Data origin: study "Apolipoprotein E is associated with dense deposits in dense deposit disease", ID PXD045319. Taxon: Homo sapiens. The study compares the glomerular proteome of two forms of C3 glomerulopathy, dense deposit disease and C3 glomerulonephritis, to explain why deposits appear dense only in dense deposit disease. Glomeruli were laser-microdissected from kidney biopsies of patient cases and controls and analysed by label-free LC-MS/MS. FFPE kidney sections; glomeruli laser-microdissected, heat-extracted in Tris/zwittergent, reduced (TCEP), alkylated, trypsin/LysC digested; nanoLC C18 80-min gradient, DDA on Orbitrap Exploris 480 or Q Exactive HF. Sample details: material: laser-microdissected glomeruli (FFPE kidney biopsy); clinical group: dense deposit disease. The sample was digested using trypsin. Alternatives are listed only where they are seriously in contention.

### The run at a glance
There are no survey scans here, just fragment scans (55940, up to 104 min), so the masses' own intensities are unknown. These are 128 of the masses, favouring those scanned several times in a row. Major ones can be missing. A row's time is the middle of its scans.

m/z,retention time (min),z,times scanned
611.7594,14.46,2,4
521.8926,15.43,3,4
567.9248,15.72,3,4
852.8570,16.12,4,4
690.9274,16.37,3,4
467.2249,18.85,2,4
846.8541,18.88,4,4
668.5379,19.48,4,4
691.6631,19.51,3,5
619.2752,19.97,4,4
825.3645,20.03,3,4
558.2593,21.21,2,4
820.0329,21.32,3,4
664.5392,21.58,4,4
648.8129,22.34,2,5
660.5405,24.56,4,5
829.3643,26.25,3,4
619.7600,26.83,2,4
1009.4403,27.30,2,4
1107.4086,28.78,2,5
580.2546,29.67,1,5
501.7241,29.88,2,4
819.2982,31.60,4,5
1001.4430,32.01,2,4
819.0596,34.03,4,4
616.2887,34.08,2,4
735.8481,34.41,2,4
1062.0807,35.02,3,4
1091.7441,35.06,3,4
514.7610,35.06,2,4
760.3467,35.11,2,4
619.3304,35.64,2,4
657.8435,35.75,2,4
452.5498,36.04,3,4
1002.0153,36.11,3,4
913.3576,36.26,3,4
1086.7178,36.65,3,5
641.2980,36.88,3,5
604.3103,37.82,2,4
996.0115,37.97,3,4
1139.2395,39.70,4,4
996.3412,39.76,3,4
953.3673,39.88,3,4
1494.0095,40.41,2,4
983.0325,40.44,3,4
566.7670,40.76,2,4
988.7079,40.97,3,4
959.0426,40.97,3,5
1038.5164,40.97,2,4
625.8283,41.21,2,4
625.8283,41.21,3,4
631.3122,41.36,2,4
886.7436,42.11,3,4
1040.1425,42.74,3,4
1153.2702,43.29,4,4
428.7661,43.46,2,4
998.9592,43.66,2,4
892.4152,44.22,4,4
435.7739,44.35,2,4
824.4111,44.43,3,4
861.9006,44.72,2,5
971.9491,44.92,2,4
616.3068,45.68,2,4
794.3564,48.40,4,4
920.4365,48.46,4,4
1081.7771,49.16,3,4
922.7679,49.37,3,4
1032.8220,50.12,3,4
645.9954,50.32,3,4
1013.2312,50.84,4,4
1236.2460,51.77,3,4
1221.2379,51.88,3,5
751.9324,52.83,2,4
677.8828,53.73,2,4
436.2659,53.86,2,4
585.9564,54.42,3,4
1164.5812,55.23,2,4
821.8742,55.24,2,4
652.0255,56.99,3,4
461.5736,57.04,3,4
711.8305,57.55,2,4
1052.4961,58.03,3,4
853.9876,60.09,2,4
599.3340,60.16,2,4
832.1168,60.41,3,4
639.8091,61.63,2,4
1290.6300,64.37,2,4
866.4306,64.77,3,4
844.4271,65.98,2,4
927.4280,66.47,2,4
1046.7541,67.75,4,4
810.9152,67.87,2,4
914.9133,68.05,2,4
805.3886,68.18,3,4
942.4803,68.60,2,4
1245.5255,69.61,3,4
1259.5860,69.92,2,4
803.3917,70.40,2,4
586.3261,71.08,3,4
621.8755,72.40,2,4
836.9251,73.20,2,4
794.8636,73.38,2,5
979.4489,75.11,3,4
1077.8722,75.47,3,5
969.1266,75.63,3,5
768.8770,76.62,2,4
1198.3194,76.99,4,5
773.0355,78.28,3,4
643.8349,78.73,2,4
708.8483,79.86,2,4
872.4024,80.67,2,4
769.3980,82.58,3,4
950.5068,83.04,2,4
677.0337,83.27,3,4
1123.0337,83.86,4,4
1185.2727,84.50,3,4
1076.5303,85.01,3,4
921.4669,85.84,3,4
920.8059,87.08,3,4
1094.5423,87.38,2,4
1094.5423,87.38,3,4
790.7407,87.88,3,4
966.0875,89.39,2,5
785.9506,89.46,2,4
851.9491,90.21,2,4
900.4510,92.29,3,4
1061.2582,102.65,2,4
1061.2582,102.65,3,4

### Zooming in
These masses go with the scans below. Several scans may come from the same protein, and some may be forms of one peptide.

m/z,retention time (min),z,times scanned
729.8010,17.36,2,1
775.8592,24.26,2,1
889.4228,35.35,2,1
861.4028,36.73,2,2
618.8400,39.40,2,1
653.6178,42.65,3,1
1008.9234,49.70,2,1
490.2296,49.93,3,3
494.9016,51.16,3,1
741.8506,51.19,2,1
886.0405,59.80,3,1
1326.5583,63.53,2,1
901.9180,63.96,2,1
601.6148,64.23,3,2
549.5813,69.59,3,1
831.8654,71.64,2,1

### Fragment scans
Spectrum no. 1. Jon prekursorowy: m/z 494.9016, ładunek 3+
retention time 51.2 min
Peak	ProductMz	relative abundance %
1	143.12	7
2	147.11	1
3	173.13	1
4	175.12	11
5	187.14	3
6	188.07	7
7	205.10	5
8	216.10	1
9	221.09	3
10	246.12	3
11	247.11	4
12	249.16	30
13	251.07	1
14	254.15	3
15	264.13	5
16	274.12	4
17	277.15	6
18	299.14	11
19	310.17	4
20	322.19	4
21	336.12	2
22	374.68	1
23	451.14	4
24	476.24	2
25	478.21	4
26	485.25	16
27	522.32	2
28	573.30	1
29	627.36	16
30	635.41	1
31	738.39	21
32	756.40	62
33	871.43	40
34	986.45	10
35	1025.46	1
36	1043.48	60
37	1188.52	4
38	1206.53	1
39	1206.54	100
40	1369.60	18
Shortlist:
* LYYGDDEK[Methyl]YFR | strong
Peak labels:
y9: 1206.54
y5: 756.40
y8: 1043.48
y6: 871.43
a2: 249.16
y5-H2O: 738.39
y10: 1369.60
y3: 485.25
y4: 627.36
y1: 175.12
y7: 986.45
b2: 277.15
y9-H2O: 1188.52
YGDD internal: 451.14
y2: 322.19
YG internal: 221.09
YGD internal: 336.12
y8-H2O: 1025.46

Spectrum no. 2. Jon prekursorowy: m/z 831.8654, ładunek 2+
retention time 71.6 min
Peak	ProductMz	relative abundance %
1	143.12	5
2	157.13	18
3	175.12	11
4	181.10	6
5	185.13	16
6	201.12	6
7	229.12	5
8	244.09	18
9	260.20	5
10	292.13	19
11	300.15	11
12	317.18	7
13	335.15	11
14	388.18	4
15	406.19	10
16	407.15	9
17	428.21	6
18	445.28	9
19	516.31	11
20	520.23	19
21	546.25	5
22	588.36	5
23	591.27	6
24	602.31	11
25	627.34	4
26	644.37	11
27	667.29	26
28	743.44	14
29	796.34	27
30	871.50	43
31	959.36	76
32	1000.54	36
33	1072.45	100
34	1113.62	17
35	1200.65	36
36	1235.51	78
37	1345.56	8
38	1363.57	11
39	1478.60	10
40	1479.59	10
Shortlist:
* ALDQYLM[Dioxidation]EFNAC[Carbamidomethyl]R | strong
Peak labels:
y8: 1072.45
y9: 1235.51
y7: 959.36
y6: 796.34
y5: 667.29
QY internal: 292.13
y4: 520.23
a2: 157.13
DQ internal: 244.09
b2: 185.13
y1: 175.12
b3: 300.15
y10: 1363.57
y2: 335.15
y11: 1478.60
y3: 406.19
y10-H2O: 1345.56
b5: 591.27
b4: 428.21
LD-CO internal: 201.12
LD internal: 229.12

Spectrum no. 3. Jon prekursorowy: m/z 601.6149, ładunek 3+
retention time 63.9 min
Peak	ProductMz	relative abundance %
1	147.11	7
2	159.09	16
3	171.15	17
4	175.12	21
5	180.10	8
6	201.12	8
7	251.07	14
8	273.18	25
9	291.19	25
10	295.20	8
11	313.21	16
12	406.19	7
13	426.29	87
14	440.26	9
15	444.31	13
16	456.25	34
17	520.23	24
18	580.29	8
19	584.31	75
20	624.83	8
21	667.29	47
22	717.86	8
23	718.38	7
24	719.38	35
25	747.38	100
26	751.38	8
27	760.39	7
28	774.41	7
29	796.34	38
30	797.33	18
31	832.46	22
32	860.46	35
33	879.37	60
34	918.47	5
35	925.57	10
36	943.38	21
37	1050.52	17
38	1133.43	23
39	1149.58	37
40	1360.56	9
Against scan 2, this peptide measures about 140.11 Da heavier. The peaks in common include that scan's y1, y3, y4, y5 and y6.
Shortlist:
* RALDQYLM[Oxidation]EFNAC[Carbamidomethyl]R | very strong
Peak labels:
b6: 747.38
b5: 584.31
y7-CH4SO: 879.37
y5: 667.29
y6: 796.34
a6: 719.38
b7: 860.46
b4: 456.25
y4: 520.23
a7: 832.46
y1: 175.12
y7: 943.38
y3: 406.19

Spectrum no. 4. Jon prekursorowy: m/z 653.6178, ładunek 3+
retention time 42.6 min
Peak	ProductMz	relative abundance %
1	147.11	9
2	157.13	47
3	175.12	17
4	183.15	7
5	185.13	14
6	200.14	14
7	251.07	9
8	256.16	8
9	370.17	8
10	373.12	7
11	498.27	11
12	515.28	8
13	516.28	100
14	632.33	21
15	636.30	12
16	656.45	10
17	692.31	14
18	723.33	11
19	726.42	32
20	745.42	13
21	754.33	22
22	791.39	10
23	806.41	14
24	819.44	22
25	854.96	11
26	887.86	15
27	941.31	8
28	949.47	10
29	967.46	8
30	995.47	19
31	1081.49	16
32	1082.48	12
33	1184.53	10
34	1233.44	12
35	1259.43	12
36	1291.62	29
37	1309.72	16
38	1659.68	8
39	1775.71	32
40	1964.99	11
Shortlist:
* AIDEDC[Carbamidomethyl]SQYEPIPGSQK + a sodium ion in place of a proton (+21.982 Da) (site open) | weak
Peak labels:
y5: 516.28
a2: 157.13
y7: 726.42
y15++: 887.86
b2: 185.13
b10: 1233.44
y5-H2O: 498.27
y1: 147.11
y14: 1659.68
PGSQ internal: 370.17

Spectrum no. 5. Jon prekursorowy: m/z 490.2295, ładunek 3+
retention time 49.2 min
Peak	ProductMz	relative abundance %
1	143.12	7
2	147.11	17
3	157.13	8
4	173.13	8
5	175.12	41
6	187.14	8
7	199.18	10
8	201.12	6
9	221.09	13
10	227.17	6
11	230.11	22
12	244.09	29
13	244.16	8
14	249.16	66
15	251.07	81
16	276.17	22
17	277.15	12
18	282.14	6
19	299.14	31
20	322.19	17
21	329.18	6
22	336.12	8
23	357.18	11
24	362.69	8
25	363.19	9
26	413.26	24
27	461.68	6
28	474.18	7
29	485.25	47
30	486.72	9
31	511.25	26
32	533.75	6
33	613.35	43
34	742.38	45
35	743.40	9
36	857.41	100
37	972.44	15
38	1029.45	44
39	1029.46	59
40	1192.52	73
Against scan 1, the neutral mass is about 14.02 Da lighter. The peaks in common include scan 1's b2, y1, y2 and y3. Moved by the same mass: scan 1's y4 to 613.35, y5 to 742.38, y6 to 857.41, y7 to 972.44, y8 to 1029.46.
Shortlist:
* LYYGDDEKYFR | very strong
Peak labels:
y6: 857.41
y9: 1192.52
a2: 249.16
y8: 1029.46
y3: 485.25
y5: 742.38
y4: 613.35
y1: 175.12
y2: 322.19
y7: 972.44
YG internal: 221.09
b2: 277.15
y7++: 486.72
y5-H2O++: 362.69
YGD internal: 336.12

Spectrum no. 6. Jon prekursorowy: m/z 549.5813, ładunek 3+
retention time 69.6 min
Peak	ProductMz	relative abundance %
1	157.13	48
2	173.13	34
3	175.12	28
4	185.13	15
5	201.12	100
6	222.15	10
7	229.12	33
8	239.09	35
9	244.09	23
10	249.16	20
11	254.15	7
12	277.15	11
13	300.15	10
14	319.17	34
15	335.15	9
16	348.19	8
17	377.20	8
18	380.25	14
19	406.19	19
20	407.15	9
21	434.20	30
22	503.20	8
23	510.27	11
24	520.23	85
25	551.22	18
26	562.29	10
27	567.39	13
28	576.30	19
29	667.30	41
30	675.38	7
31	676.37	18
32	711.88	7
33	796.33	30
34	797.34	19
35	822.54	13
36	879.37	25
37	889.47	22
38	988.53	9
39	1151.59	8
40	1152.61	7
Relative to scan 3, this peptide measures about 156.10 Da lighter. Shared peaks include scan 3's y1, y3, y4 and y5. Moved by the same mass: that scan's b4 to 300.15 (b3 here).
Shortlist:
* ALDQYLM[Oxidation]EFNAC[Carbamidomethyl]R | very strong
Peak labels:
y4: 520.23
a2: 157.13
y5: 667.30
y1: 175.12
y7-CH4SO: 879.37
y3: 406.19
b2: 185.13
b3: 300.15
DQY internal: 407.15
y2: 335.15
y4-NH3: 503.20

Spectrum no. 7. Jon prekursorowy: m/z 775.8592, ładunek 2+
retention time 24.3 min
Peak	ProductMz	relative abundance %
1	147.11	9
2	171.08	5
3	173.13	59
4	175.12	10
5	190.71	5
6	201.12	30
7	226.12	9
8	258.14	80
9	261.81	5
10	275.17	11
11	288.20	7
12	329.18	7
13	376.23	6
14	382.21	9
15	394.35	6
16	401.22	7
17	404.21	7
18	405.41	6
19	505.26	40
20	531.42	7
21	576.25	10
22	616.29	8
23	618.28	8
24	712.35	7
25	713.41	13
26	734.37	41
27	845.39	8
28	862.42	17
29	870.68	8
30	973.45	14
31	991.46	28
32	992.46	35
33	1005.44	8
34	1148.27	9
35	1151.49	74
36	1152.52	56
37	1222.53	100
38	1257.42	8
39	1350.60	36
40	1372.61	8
Shortlist:
* SLGAAC[Carbamidomethyl]EQTQTEGAK | very strong
Peak labels:
y11: 1222.53
b3: 258.14
y10: 1151.49
a2: 173.13
y7: 734.37
y5: 505.26
y13: 1350.60
b2: 201.12
y9: 991.46
y8: 862.42
y9-H2O: 973.45
y3: 275.17
y10++: 576.25
y1: 147.11
b5-H2O: 382.21
y8-NH3: 845.39
y6-NH3: 616.29
b4: 329.18
y4: 404.21

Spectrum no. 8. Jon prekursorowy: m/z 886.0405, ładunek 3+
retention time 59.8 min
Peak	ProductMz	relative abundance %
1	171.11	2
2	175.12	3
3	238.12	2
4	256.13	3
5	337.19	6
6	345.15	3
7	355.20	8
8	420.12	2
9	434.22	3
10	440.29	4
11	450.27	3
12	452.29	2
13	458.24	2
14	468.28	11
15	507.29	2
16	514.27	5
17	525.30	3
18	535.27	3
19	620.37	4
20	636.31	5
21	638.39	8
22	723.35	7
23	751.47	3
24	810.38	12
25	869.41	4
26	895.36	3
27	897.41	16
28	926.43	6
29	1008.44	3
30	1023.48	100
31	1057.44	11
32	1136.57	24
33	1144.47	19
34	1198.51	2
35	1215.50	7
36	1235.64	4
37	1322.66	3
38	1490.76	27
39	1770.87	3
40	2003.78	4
Shortlist:
* FGGTIC[Carbamidomethyl]SGDIW[Trp->Kynurenin]DQASC[Carbamidomethyl]SSSTTC[Carbamidomethyl]VR | strong
Peak labels:
y10: 1144.47
y8: 897.41
y7: 810.38
y9: 1057.44
y6: 723.35
y11: 1215.50
y5: 636.31
b19-NH3: 2003.78
y4: 535.27
b10: 1008.44
b9: 895.36
y1: 175.12
b4-H2O: 345.15
y3: 434.22
b11: 1198.51
b5-H2O: 458.24
C[Carbamidomethyl]SGD internal: 420.12

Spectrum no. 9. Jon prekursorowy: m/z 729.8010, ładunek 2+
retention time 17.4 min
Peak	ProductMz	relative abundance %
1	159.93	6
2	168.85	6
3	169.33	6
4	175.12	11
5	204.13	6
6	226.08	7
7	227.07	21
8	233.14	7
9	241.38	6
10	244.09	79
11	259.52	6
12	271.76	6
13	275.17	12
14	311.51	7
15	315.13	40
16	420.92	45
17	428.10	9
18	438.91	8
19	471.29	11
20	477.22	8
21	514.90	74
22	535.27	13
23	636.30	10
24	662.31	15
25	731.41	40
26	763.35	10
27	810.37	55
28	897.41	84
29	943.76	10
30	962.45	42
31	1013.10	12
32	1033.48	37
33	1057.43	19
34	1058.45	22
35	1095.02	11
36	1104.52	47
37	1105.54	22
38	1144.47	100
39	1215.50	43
Against scan 8, this peptide measures about 1197.51 Da lighter. Shared peaks include scan 8's y1, y4, y7, y8, y9, y10 and y11.
Shortlist:
* DQASC[Carbamidomethyl]SSSTTC[Carbamidomethyl]VR | very strong
Peak labels:
y10: 1144.47
y8: 897.41
b2: 244.09
y7: 810.37
y11: 1215.50
b3: 315.13
b2-NH3: 227.07
y9: 1057.43
y4: 535.27
y1: 175.12
b2-H2O: 226.08

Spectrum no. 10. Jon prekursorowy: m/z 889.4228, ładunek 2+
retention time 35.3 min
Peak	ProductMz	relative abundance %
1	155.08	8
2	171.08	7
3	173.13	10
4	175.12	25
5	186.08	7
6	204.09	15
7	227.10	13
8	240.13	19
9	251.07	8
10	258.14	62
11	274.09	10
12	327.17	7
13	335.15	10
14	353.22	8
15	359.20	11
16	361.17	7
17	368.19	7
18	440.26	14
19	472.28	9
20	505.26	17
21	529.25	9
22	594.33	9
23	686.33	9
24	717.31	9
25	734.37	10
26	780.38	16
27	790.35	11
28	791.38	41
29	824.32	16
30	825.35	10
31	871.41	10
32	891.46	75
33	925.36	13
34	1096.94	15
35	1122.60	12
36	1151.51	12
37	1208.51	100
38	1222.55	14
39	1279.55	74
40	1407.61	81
Shortlist:
* LGSLGAAC[Carbamidomethyl]E[Carbamidomethyl]QTQTEGAK | very weak
Peak labels:
y10: 1208.51
y13: 1407.61
y11: 1279.55
b3: 258.14
b3-H2O: 240.13
y5: 505.26
y7: 734.37
b4-H2O: 353.22

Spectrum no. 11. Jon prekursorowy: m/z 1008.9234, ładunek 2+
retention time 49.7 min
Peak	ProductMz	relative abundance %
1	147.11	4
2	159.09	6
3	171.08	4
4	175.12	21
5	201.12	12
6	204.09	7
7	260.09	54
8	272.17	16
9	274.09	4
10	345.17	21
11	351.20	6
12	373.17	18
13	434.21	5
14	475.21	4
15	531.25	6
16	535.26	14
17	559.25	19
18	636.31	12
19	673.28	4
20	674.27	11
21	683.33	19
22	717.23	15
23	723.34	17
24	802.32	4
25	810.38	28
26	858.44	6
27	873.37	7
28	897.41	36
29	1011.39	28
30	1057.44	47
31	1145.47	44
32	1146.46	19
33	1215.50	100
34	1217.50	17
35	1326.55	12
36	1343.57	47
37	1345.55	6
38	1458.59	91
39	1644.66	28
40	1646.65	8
Relative to scan 9, this peptide measures about 558.24 Da heavier. Recurring here: scan 9's y1, y4, y7, y8, y9 and y11. Shifted by that mass: scan 9's b2 to 802.32 (b7 here), b3 to 873.37 (b8 here).
Shortlist:
* SGDIWDQASC[Carbamidomethyl]SSSTTC[Carbamidomethyl]VR | very strong
Peak labels:
y11: 1215.50
y13: 1458.59
b3: 260.09
y9: 1057.44
y12: 1343.57
y8: 897.41
y14: 1644.66
y7: 810.38
y1: 175.12
a4: 345.17
b5: 559.25
b4: 373.17
y6: 723.34
y4: 535.26
y5: 636.31
b6: 674.27
b8: 873.37
imm. W: 159.09
a5: 531.25
y3: 434.21
b7: 802.32

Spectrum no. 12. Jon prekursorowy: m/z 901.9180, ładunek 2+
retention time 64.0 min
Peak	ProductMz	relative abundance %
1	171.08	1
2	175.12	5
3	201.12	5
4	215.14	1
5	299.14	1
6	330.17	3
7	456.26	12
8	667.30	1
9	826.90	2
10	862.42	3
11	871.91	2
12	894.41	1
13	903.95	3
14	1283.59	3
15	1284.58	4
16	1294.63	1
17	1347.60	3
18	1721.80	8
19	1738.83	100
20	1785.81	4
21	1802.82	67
Same neutral mass as scan 3, at another charge and at about the same time. Recurring here: that scan's b4, y1 and y5.
Shortlist:
* RALDQYLM[Oxidation]EFNAC[Carbamidomethyl]R | strong
Peak labels:
precursor: 1802.82
b4: 456.26
y1: 175.12
b10: 1283.59
y5: 667.30

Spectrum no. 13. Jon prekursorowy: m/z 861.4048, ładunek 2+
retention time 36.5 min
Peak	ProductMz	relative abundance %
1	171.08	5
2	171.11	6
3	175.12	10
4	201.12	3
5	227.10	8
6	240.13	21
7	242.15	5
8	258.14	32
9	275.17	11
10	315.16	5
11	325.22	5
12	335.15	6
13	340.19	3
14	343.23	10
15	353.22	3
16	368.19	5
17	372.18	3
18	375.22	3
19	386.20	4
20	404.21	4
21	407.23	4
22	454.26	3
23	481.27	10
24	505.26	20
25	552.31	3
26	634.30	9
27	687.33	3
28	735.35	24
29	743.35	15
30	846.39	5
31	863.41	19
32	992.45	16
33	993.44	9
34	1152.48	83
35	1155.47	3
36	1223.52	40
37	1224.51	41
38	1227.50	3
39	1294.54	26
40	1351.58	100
Relative to scan 7, the neutral mass is about 171.09 Da heavier. The peaks in common include scan 7's y3, y4 and y5.
Shortlist:
* LGSLGAAC[Carbamidomethyl]EQTQ[Deamidated]TEGAK | very strong
Peak labels:
y13: 1351.58
y10: 1152.48
y11: 1223.52
b3: 258.14
y12: 1294.54
y7: 735.35
b3-H2O: 240.13
y5: 505.26
y8: 863.41
y9: 992.45
y3: 275.17
b6-H2O: 481.27
y6: 634.30
b2: 171.11
LGA internal: 242.15
GSLG internal: 315.16
y8-NH3: 846.39
y4-H2O: 386.20
y4: 404.21
y2-NH3: 201.12
b7-H2O: 552.31
b4-H2O: 353.22

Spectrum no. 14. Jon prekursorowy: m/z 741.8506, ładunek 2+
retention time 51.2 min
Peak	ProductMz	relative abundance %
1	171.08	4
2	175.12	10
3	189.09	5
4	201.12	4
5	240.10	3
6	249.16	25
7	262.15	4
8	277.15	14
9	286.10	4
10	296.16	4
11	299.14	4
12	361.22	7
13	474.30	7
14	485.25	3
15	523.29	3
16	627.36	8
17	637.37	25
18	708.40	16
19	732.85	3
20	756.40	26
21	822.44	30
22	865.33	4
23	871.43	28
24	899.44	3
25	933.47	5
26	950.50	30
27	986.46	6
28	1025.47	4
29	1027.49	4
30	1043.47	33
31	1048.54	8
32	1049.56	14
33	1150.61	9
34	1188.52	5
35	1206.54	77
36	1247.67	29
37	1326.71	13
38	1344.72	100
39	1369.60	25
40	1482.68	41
Same neutral mass as scan 1, in a different charge state and at about the same time. Recurring here: scan 1's y3, y4, y5, y6, y7, y8, y9 and y10.
Shortlist:
* LYYGDDEK[Methyl]YFR | strong
Peak labels:
y9: 1206.54
precursor: 1482.68
y8: 1043.47
y6: 871.43
y5: 756.40
y10: 1369.60
a2: 249.16
b2: 277.15
y1: 175.12
y4: 627.36
y7: 986.46
y9-H2O: 1188.52
y8-H2O: 1025.47
precursor-H2O++: 732.85
y3: 485.25

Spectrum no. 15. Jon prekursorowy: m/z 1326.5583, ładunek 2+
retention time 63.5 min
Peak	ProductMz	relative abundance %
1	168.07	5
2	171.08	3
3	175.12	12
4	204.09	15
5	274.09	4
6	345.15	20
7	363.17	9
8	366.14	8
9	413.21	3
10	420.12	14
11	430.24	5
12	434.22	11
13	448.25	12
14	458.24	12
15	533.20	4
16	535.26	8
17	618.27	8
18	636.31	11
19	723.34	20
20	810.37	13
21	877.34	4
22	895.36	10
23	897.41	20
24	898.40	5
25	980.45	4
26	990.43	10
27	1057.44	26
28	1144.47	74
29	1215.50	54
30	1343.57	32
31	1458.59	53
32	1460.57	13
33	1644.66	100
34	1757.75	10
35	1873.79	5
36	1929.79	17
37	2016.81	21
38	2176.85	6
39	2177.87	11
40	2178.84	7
Against scan 8, this peptide measures about 4.00 Da lighter. Recurring here: that scan's y4, y5, y6, y7, y8, y9, y10 and y11.
Shortlist:
* FGGTIC[Carbamidomethyl]SGDIWDQASC[Carbamidomethyl]SSSTTC[Carbamidomethyl]VR | very strong
Peak labels:
y14: 1644.66
y10: 1144.47
y11: 1215.50
y13: 1458.59
y12: 1343.57
y9: 1057.44
b19: 2016.81
y8: 897.41
b4-H2O: 345.15
y6: 723.34
b18: 1929.79
C[Carbamidomethyl]SGD internal: 420.12
y7: 810.37
y1: 175.12
b5-H2O: 458.24
y5: 636.31
y3: 434.22
b9: 895.36
y15: 1757.75
b10-H2O: 990.43
b4: 363.17
y4: 535.26
b6-H2O: 618.27
y19: 2176.85
b9-H2O: 877.34

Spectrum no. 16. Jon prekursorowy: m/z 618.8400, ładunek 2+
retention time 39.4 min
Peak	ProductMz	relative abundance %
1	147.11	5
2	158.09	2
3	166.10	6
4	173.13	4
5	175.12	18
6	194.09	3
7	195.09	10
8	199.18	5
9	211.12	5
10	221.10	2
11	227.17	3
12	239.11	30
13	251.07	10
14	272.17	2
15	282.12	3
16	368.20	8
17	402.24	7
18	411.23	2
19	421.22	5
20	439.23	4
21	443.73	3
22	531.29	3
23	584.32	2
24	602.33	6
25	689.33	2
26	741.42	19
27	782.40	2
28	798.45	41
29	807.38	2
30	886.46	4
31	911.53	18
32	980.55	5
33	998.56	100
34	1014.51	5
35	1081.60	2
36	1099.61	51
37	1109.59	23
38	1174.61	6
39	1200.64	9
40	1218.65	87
Shortlist:
* HTSLGPLEAK[Formyl]R | strong
Peak labels:
y9: 998.56
y10: 1099.61
y7: 798.45
b2: 239.11
y6: 741.42
y1: 175.12
y8: 911.53
y3: 402.24
b4-H2O: 421.22
a2: 211.12
y9-H2O: 980.55
b4: 439.23
y4: 531.29
y1-NH3: 158.09
b2-H2O: 221.10
y10-H2O: 1081.60
a4: 411.23

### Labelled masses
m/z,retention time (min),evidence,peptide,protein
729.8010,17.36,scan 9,DQASC[Carbamidomethyl]SSSTTC[Carbamidomethyl]VR,C8A
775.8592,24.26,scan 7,SLGAAC[Carbamidomethyl]EQTQTEGAK,C8A
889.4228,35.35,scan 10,LGSLGAAC[Carbamidomethyl]E[Carbamidomethyl]QTQTEGAK (only a guess),"C8A, if the peptide is right"
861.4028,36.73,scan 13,LGSLGAAC[Carbamidomethyl]EQTQ[Deamidated]TEGAK,C8A
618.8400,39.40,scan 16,HTSLGPLEAK[Formyl]R,C8A
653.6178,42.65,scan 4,"AIDEDC[Carbamidomethyl]SQYEPIPGSQK, carrying a sodium ion in place of a proton (+21.982 Da) at an undetermined site (only a guess)","C8A, if the peptide is right"
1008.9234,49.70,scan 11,SGDIWDQASC[Carbamidomethyl]SSSTTC[Carbamidomethyl]VR,C8A
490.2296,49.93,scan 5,LYYGDDEKYFR,C8A
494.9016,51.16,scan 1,LYYGDDEK[Methyl]YFR,C8A
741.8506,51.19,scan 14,LYYGDDEK[Methyl]YFR,C8A
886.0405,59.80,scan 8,FGGTIC[Carbamidomethyl]SGDIW[Trp->Kynurenin]DQASC[Carbamidomethyl]SSSTTC[Carbamidomethyl]VR,C8A
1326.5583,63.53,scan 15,FGGTIC[Carbamidomethyl]SGDIWDQASC[Carbamidomethyl]SSSTTC[Carbamidomethyl]VR,C8A
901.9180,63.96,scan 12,RALDQYLM[Oxidation]EFNAC[Carbamidomethyl]R,C8A
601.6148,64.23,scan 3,RALDQYLM[Oxidation]EFNAC[Carbamidomethyl]R,C8A
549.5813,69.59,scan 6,ALDQYLM[Oxidation]EFNAC[Carbamidomethyl]R,C8A
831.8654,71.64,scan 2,ALDQYLM[Dioxidation]EFNAC[Carbamidomethyl]R,C8A

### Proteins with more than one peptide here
- Scans 1, 2, 3, 5, 6, 7, 8, 9, 11, 12, 13, 14, 15 and 16: 9 peptides of Complement component C8 alpha chain (C8A, P07357). These scans cover residues 69-92, 197-207, 470-480, 485-498 and 521-537 of its 584 residues. Scans 4 and 10 may belong here too.